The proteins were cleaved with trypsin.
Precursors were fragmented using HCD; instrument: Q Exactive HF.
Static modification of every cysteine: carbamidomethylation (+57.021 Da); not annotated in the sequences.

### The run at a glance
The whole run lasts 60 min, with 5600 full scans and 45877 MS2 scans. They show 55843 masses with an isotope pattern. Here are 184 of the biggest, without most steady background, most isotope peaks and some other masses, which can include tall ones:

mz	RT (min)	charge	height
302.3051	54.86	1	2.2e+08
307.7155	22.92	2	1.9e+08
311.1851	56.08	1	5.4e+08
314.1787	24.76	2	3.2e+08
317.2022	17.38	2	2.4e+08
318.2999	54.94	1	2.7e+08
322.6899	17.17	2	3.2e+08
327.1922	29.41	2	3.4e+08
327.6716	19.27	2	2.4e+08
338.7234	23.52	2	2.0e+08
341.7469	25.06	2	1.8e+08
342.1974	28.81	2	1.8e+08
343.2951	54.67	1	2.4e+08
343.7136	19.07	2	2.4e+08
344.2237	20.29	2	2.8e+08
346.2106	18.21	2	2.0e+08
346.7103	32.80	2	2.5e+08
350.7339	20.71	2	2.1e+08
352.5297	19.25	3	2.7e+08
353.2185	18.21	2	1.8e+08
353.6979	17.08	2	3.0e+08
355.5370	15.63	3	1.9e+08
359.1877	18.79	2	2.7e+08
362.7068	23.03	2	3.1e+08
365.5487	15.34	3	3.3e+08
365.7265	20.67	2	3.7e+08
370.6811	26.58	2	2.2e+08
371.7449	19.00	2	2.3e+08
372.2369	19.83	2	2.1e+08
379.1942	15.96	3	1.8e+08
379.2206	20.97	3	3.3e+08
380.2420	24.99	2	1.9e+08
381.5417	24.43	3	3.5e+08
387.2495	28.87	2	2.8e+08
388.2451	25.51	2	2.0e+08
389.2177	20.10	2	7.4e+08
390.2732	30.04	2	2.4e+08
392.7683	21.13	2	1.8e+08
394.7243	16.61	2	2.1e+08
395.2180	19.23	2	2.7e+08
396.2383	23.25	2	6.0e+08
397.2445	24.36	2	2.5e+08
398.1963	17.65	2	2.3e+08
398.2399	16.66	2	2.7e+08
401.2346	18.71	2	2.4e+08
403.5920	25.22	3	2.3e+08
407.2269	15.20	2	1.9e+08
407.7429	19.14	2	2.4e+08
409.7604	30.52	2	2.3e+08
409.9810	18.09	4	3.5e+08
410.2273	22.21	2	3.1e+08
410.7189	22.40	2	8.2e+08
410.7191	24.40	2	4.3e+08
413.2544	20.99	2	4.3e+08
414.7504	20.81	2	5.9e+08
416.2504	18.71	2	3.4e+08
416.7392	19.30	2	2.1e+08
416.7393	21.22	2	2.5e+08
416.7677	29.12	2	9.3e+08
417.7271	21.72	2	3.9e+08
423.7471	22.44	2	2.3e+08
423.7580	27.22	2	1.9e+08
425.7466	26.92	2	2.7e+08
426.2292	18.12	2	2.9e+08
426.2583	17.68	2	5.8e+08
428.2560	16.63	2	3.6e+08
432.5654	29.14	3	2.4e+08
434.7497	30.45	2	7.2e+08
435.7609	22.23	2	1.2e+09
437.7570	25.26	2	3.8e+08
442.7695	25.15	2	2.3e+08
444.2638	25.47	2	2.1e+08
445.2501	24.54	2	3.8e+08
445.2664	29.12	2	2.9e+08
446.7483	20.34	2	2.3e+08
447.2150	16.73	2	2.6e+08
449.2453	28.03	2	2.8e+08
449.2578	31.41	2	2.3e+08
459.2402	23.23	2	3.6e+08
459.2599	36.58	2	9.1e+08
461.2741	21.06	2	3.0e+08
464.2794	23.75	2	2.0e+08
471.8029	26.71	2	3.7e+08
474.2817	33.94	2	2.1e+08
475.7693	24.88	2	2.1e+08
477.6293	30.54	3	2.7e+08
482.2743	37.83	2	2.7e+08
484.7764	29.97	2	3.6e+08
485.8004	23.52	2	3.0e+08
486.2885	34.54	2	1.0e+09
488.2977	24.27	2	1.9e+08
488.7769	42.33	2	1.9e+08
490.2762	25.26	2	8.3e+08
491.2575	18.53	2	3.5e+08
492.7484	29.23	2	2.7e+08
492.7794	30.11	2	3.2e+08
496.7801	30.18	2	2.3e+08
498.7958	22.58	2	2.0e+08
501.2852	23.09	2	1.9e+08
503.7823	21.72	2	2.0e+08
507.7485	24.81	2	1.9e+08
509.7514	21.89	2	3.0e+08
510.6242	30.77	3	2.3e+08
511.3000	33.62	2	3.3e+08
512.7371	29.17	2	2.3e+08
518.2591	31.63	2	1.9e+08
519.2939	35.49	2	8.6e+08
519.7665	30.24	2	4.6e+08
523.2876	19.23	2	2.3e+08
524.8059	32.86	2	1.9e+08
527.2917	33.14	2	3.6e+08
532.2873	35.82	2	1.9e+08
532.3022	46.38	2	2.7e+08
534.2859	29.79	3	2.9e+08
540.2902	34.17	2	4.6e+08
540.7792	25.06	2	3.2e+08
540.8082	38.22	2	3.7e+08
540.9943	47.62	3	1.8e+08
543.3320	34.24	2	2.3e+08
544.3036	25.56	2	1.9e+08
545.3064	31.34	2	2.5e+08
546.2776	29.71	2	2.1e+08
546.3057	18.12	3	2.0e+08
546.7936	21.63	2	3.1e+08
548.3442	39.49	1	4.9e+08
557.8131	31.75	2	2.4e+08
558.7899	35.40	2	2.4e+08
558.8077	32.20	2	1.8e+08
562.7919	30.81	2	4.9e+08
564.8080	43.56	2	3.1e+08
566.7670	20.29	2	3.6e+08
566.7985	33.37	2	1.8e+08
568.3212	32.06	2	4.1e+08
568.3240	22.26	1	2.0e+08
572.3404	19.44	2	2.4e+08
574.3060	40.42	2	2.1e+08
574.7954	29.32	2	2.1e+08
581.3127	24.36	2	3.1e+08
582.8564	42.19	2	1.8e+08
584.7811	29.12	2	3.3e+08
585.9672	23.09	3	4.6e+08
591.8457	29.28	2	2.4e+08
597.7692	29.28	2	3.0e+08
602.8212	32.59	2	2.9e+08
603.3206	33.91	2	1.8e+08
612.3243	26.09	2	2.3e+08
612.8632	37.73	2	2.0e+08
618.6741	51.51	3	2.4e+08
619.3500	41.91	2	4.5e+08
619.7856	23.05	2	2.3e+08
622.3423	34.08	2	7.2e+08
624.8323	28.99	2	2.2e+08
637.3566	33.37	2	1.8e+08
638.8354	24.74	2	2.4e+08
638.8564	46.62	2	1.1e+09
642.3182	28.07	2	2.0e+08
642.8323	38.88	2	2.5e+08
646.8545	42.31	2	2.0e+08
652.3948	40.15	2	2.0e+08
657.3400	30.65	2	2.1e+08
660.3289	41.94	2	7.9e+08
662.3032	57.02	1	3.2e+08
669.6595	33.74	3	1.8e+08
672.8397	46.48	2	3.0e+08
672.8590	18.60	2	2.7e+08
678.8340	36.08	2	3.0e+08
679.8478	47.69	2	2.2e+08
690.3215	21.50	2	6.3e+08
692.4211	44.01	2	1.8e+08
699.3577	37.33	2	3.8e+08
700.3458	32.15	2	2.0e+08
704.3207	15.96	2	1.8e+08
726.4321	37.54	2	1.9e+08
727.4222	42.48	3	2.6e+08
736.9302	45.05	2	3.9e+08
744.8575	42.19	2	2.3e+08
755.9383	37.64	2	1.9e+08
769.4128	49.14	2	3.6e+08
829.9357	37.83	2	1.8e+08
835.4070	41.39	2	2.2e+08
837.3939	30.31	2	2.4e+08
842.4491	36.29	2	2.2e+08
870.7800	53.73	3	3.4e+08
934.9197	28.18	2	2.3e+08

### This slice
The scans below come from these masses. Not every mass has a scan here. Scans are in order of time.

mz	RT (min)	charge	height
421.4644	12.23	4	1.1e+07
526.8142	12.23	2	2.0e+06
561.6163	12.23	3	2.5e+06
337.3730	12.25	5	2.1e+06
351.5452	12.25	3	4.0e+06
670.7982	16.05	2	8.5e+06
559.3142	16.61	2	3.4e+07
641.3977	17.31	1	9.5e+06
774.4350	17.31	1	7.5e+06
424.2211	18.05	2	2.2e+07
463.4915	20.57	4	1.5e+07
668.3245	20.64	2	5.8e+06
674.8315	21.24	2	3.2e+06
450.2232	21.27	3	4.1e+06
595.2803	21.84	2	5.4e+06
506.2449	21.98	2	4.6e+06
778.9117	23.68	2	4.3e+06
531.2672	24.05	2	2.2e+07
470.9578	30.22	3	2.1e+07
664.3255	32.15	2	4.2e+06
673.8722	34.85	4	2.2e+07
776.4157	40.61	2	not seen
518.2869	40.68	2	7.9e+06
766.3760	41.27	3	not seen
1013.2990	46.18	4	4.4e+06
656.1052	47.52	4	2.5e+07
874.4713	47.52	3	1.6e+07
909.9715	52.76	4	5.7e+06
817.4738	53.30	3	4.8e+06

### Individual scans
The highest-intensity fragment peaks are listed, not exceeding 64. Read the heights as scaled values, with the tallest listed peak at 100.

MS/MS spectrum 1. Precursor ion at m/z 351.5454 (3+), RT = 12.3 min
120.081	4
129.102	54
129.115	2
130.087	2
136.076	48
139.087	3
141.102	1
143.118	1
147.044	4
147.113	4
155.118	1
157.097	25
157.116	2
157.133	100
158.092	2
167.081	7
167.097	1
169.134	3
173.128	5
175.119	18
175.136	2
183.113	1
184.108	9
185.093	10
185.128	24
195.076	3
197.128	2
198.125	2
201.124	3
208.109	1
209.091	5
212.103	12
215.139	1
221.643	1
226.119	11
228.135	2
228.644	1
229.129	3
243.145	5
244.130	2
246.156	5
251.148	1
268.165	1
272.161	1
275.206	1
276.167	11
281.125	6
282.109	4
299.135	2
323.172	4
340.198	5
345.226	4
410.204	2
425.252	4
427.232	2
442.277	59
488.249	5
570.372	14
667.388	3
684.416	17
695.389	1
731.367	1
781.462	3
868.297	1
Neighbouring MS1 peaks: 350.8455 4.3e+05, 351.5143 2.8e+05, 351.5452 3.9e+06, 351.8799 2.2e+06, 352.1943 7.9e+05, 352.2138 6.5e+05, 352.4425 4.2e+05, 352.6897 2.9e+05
Peak identities:
175.12	y1
246.16	y2
345.23	y3
442.28	y4
221.64	y4++
570.37	y5
684.42	y6
781.46	y7
185.13	b2
272.16	b3
158.09	y1-NH3
229.13	y2-NH3
425.25	y4-NH3
667.39	y6-NH3
157.13	a2
157.10	int(SP-CO)
167.08	int(SP-H2O)
169.13	int(PV-CO)
173.13	int(LS-CO)
183.11	int(LS-H2O)
184.11	int(PN-CO)
185.09	int(SP)
197.13	int(PV)
201.12	int(LS)
212.10	int(PN)
243.15	int(NK)
268.17	int(PVA)
281.13	int(SPN-H2O)
299.14	int(SPN)
340.20	int(PNK)
427.23	int(SPNK)
129.12	imm R
Matches:
#1 ALSPNKPVAR (99%)

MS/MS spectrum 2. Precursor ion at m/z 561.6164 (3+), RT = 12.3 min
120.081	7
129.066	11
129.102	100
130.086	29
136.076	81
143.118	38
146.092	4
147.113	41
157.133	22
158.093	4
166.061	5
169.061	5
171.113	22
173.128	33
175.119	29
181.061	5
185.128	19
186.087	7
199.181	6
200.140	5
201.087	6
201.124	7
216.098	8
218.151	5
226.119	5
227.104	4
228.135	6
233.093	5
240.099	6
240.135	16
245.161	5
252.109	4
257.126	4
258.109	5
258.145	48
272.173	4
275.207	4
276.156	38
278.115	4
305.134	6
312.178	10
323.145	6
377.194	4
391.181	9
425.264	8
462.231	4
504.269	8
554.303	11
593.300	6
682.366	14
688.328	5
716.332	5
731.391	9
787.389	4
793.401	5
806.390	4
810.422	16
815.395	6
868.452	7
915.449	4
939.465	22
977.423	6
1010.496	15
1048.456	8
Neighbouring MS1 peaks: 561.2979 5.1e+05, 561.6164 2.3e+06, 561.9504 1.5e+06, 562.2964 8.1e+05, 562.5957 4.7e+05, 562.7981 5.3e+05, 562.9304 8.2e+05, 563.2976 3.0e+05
Peak identities:
147.11	y1
276.16	y2
391.18	y3
504.27	y4
731.39	y6
868.45	y7
171.11	b2
228.14	b3
815.40	b8
129.10	y1-H2O
130.09	y1-NH3
258.15	y2-H2O
143.12	a2
200.14	a3
257.13	int(AGQ)
323.15	int(GQH)
Matches:
#1 VAGQHGQHHNLLDEK (99%)

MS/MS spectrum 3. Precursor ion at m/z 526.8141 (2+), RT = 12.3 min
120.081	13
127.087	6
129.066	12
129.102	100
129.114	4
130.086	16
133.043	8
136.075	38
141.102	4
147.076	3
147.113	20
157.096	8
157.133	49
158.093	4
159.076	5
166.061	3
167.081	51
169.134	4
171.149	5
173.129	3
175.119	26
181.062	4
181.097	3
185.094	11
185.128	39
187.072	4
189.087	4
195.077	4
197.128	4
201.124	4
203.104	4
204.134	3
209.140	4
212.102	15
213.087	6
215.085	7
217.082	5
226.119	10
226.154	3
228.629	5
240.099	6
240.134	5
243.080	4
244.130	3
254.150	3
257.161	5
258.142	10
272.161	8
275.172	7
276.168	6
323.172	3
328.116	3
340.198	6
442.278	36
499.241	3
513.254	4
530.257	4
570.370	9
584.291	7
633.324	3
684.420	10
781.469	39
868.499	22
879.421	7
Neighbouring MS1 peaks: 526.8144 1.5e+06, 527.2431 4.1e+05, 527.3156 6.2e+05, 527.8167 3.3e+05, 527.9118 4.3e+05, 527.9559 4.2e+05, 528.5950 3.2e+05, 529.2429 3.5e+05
The same neutral mass as scan 1, at another charge and at about the same time. Recurring here: that scan's b2, b3, y1, y4, y5, y6 and y7.
Peak identities:
175.12	y1
442.28	y4
570.37	y5
684.42	y6
781.47	y7
868.50	y8
185.13	b2
272.16	b3
158.09	y1-NH3
254.15	b3-H2O
157.13	a2
340.20	int(PNK)
129.11	imm R
Matches:
#1 ALSPNKPVAR (99%)

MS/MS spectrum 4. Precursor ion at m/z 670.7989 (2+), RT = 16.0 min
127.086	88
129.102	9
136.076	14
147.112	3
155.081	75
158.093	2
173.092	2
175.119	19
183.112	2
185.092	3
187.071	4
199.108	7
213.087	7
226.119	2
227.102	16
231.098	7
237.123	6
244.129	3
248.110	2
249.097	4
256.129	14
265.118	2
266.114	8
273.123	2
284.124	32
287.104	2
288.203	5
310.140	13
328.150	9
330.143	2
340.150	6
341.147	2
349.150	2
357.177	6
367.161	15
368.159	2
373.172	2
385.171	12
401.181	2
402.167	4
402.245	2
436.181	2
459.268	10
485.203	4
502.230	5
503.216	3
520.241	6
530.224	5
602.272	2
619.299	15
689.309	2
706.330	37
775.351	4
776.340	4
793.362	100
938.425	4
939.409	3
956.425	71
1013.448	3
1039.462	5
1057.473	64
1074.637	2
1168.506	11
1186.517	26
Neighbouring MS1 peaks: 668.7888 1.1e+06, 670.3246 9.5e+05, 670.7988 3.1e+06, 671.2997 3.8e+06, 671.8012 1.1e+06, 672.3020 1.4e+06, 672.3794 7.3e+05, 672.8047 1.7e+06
Peak identities:
175.12	y1
288.20	y2
402.25	y3
459.27	y4
619.30	y5
706.33	y6
793.36	y7
956.43	y8
1057.47	y9
1186.52	y10
155.08	b2
284.12	b3
385.17	b4
158.09	y1-NH3
602.27	y5-NH3
689.31	y6-NH3
775.35	y7-H2O
776.34	y7-NH3
1039.46	y9-H2O
1168.51	y10-H2O
266.11	b3-H2O
367.16	b4-H2O
530.22	b5-H2O
127.09	a2
256.13	a3
357.18	a4
199.11	int(PE-CO)
213.09	int(ET-H2O)
227.10	int(PE)
231.10	int(ET)
237.12	int(TY-CO)
265.12	int(TY)
310.14	int(PET-H2O)
328.15	int(PET)
136.08	imm Y
Matches:
#1 GPETYSSCGNLR (99%)

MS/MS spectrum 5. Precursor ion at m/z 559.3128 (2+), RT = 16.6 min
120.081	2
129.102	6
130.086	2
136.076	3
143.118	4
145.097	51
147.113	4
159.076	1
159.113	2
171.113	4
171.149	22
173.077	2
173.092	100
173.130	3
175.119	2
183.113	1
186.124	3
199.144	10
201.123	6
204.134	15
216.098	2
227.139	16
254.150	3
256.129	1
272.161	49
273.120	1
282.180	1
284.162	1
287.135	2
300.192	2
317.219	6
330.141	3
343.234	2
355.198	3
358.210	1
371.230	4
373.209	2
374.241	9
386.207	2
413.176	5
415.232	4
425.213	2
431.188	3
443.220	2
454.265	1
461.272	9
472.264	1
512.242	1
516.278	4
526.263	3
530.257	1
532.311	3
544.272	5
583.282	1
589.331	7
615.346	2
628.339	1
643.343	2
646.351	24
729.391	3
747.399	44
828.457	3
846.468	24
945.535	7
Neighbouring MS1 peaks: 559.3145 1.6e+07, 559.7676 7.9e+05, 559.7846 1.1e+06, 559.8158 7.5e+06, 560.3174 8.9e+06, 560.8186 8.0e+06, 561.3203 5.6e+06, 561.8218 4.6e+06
Peak identities:
147.11	y1
204.13	y2
317.22	y3
374.24	y4
461.27	y5
532.31	y6
589.33	y7
646.35	y8
747.40	y9
846.47	y10
945.54	y11
173.09	b2
272.16	b3
371.23	b4
129.10	y1-H2O
130.09	y1-NH3
186.12	y2-H2O
300.19	y3-NH3
628.34	y8-H2O
729.39	y9-H2O
828.46	y10-H2O
254.15	b3-H2O
454.27	b5-H2O
145.10	a2
343.23	a4
143.12	int(AV-CO)
159.08	int(TG)
171.11	int(AV)
171.15	int(VV-CO)
173.13	int(VT-CO)
183.11	int(VT-H2O)
199.14	int(VV)
201.12	int(VT)
216.10	int(TGG)
273.12	int(GGAS)
287.14	int(TGGA)
Matches:
#1 TAVVTGGASGIGK (99%)

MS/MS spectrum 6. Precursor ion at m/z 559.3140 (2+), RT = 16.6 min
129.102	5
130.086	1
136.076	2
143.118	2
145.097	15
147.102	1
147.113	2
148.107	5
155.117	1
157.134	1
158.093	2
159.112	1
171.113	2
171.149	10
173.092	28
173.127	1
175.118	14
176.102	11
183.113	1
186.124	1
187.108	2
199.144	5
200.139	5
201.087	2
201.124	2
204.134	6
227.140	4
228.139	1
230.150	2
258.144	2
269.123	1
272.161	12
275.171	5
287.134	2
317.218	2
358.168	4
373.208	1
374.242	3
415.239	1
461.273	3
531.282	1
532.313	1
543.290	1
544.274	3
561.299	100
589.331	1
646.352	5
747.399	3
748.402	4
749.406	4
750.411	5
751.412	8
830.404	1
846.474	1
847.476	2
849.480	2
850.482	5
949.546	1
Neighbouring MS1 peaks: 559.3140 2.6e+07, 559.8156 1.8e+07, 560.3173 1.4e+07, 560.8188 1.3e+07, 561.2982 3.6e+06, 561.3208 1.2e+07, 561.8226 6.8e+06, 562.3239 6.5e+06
Same precursor as scan 5 and at about the same time. Recurring here: that scan's y3, y4, y5, y6, y7, y8, y9 and y10.
Peak identities:
147.11	y1
204.13	y2
317.22	y3
374.24	y4
461.27	y5
532.31	y6
589.33	y7
646.35	y8
747.40	y9
846.47	y10
173.09	b2
272.16	b3
129.10	y1-H2O
130.09	y1-NH3
186.12	y2-H2O
187.11	y2-NH3
258.14	y6-NH3++
145.10	a2
287.13	int(TGGA)
Matches:
#1 TAVVTGGASGIGK (99%)

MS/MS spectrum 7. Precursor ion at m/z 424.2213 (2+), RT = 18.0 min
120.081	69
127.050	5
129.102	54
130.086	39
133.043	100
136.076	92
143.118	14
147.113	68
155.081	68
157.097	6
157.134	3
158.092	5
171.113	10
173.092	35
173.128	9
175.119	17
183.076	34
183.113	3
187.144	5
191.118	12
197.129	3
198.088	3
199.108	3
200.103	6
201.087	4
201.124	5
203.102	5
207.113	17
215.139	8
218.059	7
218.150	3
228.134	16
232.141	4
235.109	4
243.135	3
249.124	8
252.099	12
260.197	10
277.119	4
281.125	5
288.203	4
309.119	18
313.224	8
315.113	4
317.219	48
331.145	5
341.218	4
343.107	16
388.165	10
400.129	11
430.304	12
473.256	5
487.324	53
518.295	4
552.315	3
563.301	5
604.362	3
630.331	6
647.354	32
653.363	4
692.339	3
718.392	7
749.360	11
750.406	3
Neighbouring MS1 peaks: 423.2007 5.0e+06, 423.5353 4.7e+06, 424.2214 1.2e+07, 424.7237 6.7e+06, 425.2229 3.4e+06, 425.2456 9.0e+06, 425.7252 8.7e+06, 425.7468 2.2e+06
Peak identities:
147.11	y1
260.20	y2
317.22	y3
430.30	y4
487.32	y5
647.35	y6
718.39	y7
201.09	b2
129.10	y1-H2O
130.09	y1-NH3
630.33	y6-NH3
183.08	b2-H2O
343.11	b3-H2O
400.13	b4-H2O
173.09	a2
228.13	int(GLG)
331.15	int(CGL)
341.22	int(GLGL)
388.17	int(CGLG)
133.04	imm C(cam)
Matches:
#1 EACGLGLK (99%)

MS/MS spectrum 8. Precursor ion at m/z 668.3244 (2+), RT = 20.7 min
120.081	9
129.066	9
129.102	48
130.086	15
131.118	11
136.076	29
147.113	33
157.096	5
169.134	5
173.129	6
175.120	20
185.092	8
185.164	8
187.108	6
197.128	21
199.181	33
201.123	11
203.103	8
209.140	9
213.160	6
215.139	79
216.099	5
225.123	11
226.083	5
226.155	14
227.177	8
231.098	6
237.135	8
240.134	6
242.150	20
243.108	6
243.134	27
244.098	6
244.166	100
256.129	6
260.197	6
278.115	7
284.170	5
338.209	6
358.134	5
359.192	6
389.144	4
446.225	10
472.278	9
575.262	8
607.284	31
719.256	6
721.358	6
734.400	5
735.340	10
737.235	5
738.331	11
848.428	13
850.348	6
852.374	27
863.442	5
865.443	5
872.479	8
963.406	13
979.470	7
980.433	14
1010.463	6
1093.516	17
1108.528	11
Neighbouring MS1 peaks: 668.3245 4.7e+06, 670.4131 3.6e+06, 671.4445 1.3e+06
Peak identities:
147.11	y1
244.17	y2
359.19	y3
446.23	y4
575.26	y5
738.33	y6
852.37	y7
980.43	y8
1093.52	y9
243.13	b2
129.10	y1-H2O
130.09	y1-NH3
226.16	y2-H2O
963.41	y8-NH3
225.12	b2-H2O
338.21	b3-H2O
215.14	a2
199.18	int(IL-CO)
227.18	int(IL)
242.15	int(LQ)
243.11	int(QN)
278.12	int(NY)
136.08	imm Y
Matches:
#1 EILQNYESDPK (99%)

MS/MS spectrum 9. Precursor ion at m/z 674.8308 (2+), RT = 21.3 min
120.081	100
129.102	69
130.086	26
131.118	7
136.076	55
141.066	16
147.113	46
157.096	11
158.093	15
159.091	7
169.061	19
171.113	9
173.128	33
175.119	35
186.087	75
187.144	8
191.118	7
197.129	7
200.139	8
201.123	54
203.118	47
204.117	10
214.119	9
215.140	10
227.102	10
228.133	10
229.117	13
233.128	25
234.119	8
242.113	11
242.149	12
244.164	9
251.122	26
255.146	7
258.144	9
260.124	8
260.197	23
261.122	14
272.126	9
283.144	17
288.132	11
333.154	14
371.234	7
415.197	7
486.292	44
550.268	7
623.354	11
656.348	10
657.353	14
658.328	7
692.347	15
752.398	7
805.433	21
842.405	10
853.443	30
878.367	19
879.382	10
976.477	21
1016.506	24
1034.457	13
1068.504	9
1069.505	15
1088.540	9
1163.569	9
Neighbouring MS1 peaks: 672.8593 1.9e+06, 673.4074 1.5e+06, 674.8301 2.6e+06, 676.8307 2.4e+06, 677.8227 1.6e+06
Peak identities:
147.11	y1
260.20	y2
486.29	y4
623.35	y5
752.40	y6
853.44	y7
1016.51	y8
1163.57	y9
186.09	b2
333.15	b3
129.10	y1-H2O
130.09	y1-NH3
169.06	b2-NH3
158.09	a2
227.10	int(PE)
120.08	imm F
136.08	imm Y
Matches:
#1 ANFYTEHPELK (99%)

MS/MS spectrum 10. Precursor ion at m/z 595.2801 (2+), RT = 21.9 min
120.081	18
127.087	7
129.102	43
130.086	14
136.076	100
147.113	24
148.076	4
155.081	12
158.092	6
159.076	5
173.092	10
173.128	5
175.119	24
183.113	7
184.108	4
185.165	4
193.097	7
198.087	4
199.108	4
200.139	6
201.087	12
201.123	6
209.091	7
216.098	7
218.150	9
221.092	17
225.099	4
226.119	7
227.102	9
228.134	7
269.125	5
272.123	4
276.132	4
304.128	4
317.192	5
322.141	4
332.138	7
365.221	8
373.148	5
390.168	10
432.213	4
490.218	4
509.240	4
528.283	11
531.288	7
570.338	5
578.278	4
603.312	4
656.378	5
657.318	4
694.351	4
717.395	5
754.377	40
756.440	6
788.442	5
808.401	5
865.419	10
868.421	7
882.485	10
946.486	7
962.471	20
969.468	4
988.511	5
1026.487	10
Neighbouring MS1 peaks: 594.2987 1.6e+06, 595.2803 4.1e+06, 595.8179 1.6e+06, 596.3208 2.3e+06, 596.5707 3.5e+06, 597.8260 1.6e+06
Peak identities:
147.11	y1
218.15	y2
365.22	y3
528.28	y4
754.38	y6
868.42	y7
969.47	y8
1026.49	y9
221.09	b2
322.14	b3
129.10	y1-H2O
130.09	y1-NH3
200.14	y2-H2O
201.12	y2-NH3
304.13	b3-H2O
193.10	a2
159.08	int(GT)
198.09	int(TN-H2O)
199.11	int(PE-CO)
209.09	int(PE-H2O)
216.10	int(TN)
227.10	int(PE)
390.17	int(PEY)
120.08	imm F
136.08	imm Y
Matches:
#1 YGTNPEYFAK (99%)

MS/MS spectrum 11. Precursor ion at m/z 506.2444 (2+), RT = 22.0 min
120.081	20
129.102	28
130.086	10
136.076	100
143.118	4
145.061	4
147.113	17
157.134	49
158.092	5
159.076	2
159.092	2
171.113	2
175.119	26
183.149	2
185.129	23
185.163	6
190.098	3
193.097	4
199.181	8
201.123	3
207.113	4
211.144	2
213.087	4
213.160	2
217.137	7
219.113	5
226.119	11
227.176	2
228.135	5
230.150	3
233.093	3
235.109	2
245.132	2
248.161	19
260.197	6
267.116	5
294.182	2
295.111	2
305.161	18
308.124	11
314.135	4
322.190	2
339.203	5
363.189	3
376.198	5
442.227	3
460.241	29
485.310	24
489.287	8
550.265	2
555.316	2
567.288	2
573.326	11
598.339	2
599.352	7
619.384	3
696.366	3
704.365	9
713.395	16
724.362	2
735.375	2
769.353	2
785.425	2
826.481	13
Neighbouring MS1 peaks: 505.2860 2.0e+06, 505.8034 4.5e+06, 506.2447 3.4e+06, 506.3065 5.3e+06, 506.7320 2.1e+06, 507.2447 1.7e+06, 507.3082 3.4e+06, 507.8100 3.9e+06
Peak identities:
147.11	y1
248.16	y2
363.19	y3
460.24	y4
573.33	y5
704.37	y6
145.06	b2
308.12	b3
129.10	y1-H2O
130.09	y1-NH3
230.15	y2-H2O
442.23	y4-H2O
555.32	y5-H2O
314.14	int(PDT)
136.08	imm Y
Matches:
#1 SGYMLPDTK (99%)

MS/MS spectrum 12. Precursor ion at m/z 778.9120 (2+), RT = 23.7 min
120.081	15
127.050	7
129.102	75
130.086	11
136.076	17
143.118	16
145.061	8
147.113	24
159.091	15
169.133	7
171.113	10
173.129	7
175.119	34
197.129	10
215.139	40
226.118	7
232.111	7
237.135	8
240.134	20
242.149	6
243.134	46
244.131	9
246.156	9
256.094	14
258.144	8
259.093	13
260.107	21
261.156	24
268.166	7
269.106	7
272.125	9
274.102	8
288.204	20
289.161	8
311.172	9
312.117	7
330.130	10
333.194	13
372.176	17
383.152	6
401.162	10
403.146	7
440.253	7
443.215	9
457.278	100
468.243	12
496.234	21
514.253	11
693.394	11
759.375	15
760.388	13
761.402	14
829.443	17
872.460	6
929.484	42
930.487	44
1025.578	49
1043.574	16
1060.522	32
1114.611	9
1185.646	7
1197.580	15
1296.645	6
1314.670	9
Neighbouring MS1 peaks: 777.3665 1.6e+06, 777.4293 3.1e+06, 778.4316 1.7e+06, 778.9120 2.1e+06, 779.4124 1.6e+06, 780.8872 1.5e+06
Peak identities:
147.11	y1
333.19	y2
1025.58	y9
145.06	b2
274.10	b3
403.15	b4
129.10	y1-H2O
130.09	y1-NH3
127.05	b2-H2O
256.09	b3-H2O
159.09	imm W
Matches:
#1 GSEEKPPLQSAVWK isolated at M+1 (85%)

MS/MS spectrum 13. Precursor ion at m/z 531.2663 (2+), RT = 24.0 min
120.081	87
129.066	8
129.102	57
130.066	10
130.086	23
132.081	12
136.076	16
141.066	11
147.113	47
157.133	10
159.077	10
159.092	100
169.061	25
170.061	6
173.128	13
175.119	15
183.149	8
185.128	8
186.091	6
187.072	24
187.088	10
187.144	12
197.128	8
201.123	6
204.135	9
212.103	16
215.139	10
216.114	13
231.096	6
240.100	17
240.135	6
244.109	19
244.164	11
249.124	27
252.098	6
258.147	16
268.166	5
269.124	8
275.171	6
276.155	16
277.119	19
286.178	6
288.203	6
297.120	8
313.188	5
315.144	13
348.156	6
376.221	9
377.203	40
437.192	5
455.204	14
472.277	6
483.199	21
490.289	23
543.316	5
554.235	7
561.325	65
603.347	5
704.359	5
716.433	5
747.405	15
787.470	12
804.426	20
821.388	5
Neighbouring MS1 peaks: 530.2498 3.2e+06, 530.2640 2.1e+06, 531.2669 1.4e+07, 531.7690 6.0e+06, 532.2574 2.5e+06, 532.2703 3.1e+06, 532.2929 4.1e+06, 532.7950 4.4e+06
Peak identities:
147.11	y1
276.16	y2
377.20	y3
490.29	y4
561.33	y5
747.41	y6
804.43	y7
187.07	b2
129.10	y1-H2O
130.09	y1-NH3
258.15	y2-H2O
472.28	y4-H2O
543.32	y5-H2O
169.06	b2-H2O
240.10	b3-H2O
297.12	b4-H2O
483.20	b5-H2O
554.24	b6-H2O
159.08	a2
129.07	int(GA)
157.13	int(AL-CO)
185.13	int(AL)
187.14	int(LT-CO)
197.13	int(LT-H2O)
215.14	int(LT)
216.11	int(GW-CO)
231.10	int(TE)
244.11	int(GW)
268.17	int(ALT-H2O)
286.18	int(ALT)
315.14	int(AGW)
159.09	imm W
Matches:
#1 EGAGWALTEK (99%)

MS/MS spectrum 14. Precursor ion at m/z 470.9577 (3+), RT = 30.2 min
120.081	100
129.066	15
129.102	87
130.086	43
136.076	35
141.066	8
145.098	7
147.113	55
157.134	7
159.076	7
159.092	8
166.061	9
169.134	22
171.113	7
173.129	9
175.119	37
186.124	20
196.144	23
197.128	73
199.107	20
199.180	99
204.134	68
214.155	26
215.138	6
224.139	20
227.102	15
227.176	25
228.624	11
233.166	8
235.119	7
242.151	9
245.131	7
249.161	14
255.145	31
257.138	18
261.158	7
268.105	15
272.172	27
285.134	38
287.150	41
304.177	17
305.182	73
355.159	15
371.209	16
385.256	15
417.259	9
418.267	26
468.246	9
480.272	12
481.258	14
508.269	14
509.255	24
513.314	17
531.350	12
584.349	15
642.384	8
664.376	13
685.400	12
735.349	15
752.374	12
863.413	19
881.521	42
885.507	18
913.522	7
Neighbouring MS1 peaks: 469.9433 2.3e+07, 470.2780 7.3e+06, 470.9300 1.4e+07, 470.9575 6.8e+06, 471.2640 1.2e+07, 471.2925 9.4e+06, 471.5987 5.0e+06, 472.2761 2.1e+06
Peak identities:
175.12	y1
272.17	y2
385.26	y3
513.31	y4
584.35	y5
685.40	y6
881.52	y8
227.18	b2
255.15	y2-NH3
199.18	a2
417.26	int(LFR)
120.08	imm F
Matches:
#1 ILFRPVTAQLPR (99%)

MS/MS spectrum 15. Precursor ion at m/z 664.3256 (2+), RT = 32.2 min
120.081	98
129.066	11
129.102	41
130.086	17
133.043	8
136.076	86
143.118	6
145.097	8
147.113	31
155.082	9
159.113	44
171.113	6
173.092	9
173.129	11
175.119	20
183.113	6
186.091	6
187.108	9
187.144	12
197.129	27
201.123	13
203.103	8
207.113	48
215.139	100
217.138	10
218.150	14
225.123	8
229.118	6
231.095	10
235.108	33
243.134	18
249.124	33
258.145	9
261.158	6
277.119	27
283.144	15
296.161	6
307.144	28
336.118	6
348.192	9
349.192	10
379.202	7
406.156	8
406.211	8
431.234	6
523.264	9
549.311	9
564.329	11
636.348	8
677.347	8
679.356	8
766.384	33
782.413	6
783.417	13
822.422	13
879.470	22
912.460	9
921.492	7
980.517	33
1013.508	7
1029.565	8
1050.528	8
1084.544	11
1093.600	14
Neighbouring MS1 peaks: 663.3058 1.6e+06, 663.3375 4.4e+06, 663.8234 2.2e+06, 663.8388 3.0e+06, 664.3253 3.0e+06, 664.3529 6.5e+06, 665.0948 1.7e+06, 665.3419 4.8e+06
Peak identities:
147.11	y1
218.15	y2
349.19	y3
549.31	y5
822.42	y7
921.49	y8
1050.53	y9
277.12	b2
129.10	y1-H2O
130.09	y1-NH3
201.12	y2-NH3
431.23	y4-NH3
249.12	a2
120.08	imm F
133.04	imm C(cam)
Matches:
#1 FEEVCLTVMAK isolated at M+1 (99%)

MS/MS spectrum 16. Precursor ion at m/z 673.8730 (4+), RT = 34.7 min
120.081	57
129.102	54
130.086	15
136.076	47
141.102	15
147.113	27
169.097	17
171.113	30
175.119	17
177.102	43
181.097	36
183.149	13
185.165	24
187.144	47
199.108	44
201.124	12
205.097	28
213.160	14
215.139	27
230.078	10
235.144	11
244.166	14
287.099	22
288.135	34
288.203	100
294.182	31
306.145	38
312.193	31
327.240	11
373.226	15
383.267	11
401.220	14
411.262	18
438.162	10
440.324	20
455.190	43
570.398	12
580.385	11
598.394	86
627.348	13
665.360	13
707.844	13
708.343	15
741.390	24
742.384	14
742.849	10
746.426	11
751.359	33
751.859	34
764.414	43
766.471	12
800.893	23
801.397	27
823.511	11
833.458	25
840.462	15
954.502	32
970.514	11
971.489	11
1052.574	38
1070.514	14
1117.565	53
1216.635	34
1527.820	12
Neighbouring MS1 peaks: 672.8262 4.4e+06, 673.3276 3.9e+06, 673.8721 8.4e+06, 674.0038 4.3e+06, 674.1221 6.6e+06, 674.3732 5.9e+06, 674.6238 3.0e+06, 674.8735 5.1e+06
Peak identities:
147.11	y1
627.35	y5
741.39	y6
840.46	y7
954.50	y8
1117.57	y9
1216.64	y10
665.36	y11++
1527.82	y13
764.41	y13++
327.24	b3
440.32	b4
598.39	b6
823.51	b9
1052.57	b11
129.10	y1-H2O
130.09	y1-NH3
580.39	b6-H2O
570.40	a6
287.10	int(GND)
294.18	int(LPT-H2O)
312.19	int(LPT)
411.26	int(PTIV)
455.19	int(PAGND)
136.08	imm Y
Matches:
#1 KVVISAPAGNDLPTIVYNVNHETLK (99%)

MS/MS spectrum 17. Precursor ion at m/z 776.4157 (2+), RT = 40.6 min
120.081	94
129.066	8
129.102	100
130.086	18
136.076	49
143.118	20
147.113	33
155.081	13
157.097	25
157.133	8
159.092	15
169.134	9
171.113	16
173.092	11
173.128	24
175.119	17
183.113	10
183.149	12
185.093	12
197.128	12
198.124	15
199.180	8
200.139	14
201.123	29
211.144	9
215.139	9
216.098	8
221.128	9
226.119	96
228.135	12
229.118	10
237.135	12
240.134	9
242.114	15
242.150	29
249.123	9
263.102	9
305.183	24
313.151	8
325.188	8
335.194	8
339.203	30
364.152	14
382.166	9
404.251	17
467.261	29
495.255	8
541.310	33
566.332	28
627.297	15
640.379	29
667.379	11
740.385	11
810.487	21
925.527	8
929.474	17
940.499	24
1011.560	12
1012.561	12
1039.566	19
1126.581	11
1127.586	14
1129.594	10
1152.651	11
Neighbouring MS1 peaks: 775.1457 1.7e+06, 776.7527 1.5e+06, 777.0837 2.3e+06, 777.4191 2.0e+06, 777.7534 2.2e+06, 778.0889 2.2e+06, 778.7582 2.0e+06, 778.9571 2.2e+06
Peak identities:
147.11	y1
335.19	y3
627.30	y5
740.39	y6
940.50	y8
1039.57	y9
1152.65	y10
185.09	b2
242.11	b3
925.53	b10
129.10	y1-H2O
130.09	y1-NH3
495.26	b6-H2O
157.10	a2
216.10	int(GSA)
313.15	int(PGSA)
136.08	imm Y
Matches:
#1 SPGSALVTVIYESTK (98%)

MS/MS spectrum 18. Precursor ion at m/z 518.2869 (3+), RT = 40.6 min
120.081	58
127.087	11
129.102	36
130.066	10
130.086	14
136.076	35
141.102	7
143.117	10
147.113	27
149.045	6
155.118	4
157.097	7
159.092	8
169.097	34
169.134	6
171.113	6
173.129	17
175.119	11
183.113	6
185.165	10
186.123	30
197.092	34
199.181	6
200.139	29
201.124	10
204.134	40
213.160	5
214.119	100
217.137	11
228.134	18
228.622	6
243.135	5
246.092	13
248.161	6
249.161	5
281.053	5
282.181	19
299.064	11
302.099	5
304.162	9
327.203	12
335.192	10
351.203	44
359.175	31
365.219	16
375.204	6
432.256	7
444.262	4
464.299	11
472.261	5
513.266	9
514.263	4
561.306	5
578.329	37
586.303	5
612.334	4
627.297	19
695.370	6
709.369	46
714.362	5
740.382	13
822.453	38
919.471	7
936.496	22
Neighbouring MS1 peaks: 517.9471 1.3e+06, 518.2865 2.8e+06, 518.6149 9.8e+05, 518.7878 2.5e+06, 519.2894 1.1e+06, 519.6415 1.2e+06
Peak identities:
147.11	y1
248.16	y2
335.19	y3
627.30	y5
740.38	y6
513.27	b6
612.33	b7
129.10	y1-H2O
130.09	y1-NH3
159.09	y3-H2O++
695.37	b8-H2O
157.10	a2
214.12	a3
136.08	imm Y
Matches:
#1 SPGSALVTVIYESTK isolated at M+1 (85%)

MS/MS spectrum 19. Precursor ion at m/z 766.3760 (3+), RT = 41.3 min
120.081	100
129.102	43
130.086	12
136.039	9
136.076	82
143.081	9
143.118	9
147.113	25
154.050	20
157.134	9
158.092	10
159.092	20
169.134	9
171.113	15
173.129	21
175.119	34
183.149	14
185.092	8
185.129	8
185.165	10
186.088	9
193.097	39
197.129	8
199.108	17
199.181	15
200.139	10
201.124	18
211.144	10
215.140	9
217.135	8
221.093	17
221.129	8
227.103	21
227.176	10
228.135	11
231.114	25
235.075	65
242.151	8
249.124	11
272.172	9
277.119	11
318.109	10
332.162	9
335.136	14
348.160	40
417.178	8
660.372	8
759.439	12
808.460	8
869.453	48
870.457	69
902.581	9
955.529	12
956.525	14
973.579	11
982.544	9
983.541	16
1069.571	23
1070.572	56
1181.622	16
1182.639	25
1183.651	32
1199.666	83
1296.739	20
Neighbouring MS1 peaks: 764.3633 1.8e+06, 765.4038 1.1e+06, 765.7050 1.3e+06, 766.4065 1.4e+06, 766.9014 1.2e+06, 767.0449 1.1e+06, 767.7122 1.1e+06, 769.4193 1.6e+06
Peak identities:
175.12	y1
660.37	y5
759.44	y6
973.58	y8
1199.67	y10
221.09	b2
335.14	b3
158.09	y1-NH3
200.14	y3-NH3++
1182.64	y10-NH3
318.11	b3-NH3
193.10	a2
120.08	imm F
136.08	imm Y
1183.65	y10-NH3 M+1
Matches:
#1 GYNAEGMEFVPETLVEDIKR (90%)

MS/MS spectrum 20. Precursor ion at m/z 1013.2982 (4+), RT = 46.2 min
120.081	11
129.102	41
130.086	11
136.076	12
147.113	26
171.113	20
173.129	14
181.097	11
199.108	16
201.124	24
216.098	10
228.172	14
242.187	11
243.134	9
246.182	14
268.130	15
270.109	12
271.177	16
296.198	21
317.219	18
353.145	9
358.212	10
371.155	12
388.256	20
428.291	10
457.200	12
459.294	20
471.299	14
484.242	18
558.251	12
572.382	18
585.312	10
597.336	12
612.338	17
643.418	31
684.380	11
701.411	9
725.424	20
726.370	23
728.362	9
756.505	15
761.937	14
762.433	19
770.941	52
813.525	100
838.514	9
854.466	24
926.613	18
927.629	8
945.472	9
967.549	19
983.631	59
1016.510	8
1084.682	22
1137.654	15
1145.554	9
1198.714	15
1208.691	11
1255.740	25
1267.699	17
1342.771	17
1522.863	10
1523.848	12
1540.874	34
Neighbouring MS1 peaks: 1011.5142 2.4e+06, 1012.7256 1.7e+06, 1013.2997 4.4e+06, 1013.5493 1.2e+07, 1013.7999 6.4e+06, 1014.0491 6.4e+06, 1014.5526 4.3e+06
Peak identities:
147.11	y1
246.18	y2
317.22	y3
388.26	y4
459.29	y5
572.38	y6
643.42	y7
756.51	y8
813.53	y9
926.61	y10
983.63	y11
1084.68	y12
1198.71	y13
1255.74	y14
1342.77	y15
1540.87	y17
770.94	y17++
201.12	b2
129.10	y1-H2O
130.09	y1-NH3
228.17	y2-H2O
1522.86	y17-H2O
1523.85	y17-NH3
761.94	y17-H2O++
762.43	y17-NH3++
296.20	b3-H2O
173.13	a2
171.11	int(GI)
181.10	int(PT-H2O)
199.11	int(PT)
216.10	int(NT)
242.19	int(LK)
243.13	int(IE)
270.11	int(PGD)
371.16	int(PGDT)
484.24	int(PGDTI)
558.25	int(PTSGNT)
Matches:
#1 ISLRMVEDAERAGILKPGDTIIEPTSGNTGIGLALAAAVK isolated at M+2 (90%)

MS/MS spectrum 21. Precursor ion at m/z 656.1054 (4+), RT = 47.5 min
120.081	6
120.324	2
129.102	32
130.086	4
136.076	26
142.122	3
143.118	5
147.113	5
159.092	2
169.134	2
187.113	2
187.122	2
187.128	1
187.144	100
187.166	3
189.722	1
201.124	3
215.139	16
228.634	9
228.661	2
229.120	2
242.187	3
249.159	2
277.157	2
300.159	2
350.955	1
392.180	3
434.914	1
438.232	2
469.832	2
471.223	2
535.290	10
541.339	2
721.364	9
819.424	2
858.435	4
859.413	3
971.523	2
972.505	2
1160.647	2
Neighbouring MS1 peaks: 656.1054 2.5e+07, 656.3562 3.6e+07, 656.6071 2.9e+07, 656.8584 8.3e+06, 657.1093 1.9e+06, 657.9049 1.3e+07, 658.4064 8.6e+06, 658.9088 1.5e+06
Peak identities:
147.11	y1
438.23	y4
535.29	y5
721.36	y6
858.44	y7
971.52	y8
215.14	b2
129.10	y1-H2O
130.09	y1-NH3
277.16	y2-NH3
187.14	a2
201.12	int(DL-CO)
229.12	int(DL)
242.19	int(LK)
300.16	int(LAD)
392.18	int(LDY)
120.08	imm F
136.08	imm Y
159.09	imm W
Matches:
#1 TLADLKLDYLDLYLIHWPSGFK (90%)

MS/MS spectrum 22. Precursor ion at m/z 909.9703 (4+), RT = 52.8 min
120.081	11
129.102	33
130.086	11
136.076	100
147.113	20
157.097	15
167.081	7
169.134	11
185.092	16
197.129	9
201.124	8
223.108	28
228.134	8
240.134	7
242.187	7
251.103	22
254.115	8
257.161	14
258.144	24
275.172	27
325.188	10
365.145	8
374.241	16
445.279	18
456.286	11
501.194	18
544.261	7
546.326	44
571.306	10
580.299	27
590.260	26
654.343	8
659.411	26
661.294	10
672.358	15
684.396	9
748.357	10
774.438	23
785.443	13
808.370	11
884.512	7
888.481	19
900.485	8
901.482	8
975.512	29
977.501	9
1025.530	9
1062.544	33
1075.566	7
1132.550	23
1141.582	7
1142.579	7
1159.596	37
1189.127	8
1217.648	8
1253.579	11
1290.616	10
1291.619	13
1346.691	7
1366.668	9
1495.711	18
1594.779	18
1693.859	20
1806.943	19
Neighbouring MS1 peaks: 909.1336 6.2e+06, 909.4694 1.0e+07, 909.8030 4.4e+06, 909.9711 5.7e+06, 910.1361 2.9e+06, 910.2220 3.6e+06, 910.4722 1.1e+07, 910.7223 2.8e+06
Peak identities:
147.11	y1
275.17	y2
374.24	y3
445.28	y4
546.33	y5
659.41	y6
774.44	y7
888.48	y8
975.51	y9
1062.54	y10
1159.60	y11
580.30	y11++
251.10	b2
365.15	b3
1253.58	b10
1366.67	b11
1495.71	b12
748.36	b12++
1594.78	b13
1693.86	b14
1806.94	b15
1025.53	b17++
1189.13	b20++
129.10	y1-H2O
130.09	y1-NH3
257.16	y2-H2O
258.14	y2-NH3
1141.58	y11-H2O
1142.58	y11-NH3
223.11	a2
157.10	int(PS-CO)
167.08	int(PS-H2O)
185.09	int(PS)
228.13	int(VQ)
242.19	int(LK)
456.29	int(VLKD)
501.19	int(PSSND)
120.08	imm F
136.08	imm Y
Matches:
#1 YSNFDILRDELEVVLKDVLDTPSSNDITAVQK (99%)

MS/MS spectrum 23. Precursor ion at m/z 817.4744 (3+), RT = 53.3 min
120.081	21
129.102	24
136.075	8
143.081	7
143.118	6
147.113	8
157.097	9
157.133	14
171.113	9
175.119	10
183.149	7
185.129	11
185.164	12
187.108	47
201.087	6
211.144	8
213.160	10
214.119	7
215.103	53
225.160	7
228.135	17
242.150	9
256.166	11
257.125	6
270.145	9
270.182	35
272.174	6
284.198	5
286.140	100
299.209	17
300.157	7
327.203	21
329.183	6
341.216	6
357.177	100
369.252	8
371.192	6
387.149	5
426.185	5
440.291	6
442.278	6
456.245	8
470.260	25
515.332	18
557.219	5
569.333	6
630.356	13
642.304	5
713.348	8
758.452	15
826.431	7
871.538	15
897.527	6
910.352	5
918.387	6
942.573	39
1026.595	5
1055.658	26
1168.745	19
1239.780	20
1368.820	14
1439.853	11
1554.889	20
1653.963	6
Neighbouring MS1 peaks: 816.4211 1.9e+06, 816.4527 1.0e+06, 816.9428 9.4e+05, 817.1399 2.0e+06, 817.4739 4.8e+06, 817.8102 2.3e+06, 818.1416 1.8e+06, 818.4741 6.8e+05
Peak identities:
175.12	y1
515.33	y4
630.36	y5
758.45	y6
871.54	y7
942.57	y8
1055.66	y9
1168.75	y10
1239.78	y11
1368.82	y12
1439.85	y13
1554.89	y14
1653.96	y15
215.10	b2
286.14	b3
357.18	b4
470.26	b5
569.33	b6
187.11	a2
329.18	a4
129.10	int(VG-CO)
143.08	int(AA)
143.12	int(VA-CO)
157.10	int(VG)
157.13	int(AI-CO)
171.11	int(VA)
185.13	int(AI)
185.16	int(IV-CO)
201.09	int(AE)
213.16	int(IV)
214.12	int(VGG)
228.14	int(LN)
242.15	int(VAA)
256.17	int(AAI)
270.18	int(IVG)
284.20	int(AIV)
327.20	int(IVGG)
341.22	int(LLN)
369.25	int(ALIA)
387.15	int(DAEA)
456.25	int(DLLN)
Matches:
#1 DVAAIVGGLVDAEALIALKDLLNR isolated at M+1 (99%)

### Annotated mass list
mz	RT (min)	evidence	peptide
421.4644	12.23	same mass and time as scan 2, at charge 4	VAGQHGQHHNLLDEK
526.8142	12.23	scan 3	ALSPNKPVAR
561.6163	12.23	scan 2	VAGQHGQHHNLLDEK
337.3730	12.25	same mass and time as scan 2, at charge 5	VAGQHGQHHNLLDEK
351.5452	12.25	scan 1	ALSPNKPVAR
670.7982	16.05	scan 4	GPETYSSCGNLR
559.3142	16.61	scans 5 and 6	TAVVTGGASGIGK
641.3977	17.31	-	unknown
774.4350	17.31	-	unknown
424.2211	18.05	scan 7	EACGLGLK
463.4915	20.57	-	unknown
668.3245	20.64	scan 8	EILQNYESDPK
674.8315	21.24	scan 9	ANFYTEHPELK
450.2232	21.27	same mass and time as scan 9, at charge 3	ANFYTEHPELK
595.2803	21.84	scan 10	YGTNPEYFAK
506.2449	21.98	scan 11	SGYMLPDTK
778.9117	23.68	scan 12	GSEEKPPLQSAVWK isolated at M+1
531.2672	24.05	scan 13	EGAGWALTEK
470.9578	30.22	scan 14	ILFRPVTAQLPR
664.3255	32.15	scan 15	FEEVCLTVMAK isolated at M+1
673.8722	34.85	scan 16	KVVISAPAGNDLPTIVYNVNHETLK
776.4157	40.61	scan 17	SPGSALVTVIYESTK
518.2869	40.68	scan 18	SPGSALVTVIYESTK isolated at M+1
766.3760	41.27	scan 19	GYNAEGMEFVPETLVEDIKR
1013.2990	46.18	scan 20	ISLRMVEDAERAGILKPGDTIIEPTSGNTGIGLALAAAVK isolated at M+2
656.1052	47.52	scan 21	TLADLKLDYLDLYLIHWPSGFK
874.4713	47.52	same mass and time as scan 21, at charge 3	TLADLKLDYLDLYLIHWPSGFK
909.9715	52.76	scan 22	YSNFDILRDELEVVLKDVLDTPSSNDITAVQK
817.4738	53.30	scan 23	DVAAIVGGLVDAEALIALKDLLNR isolated at M+1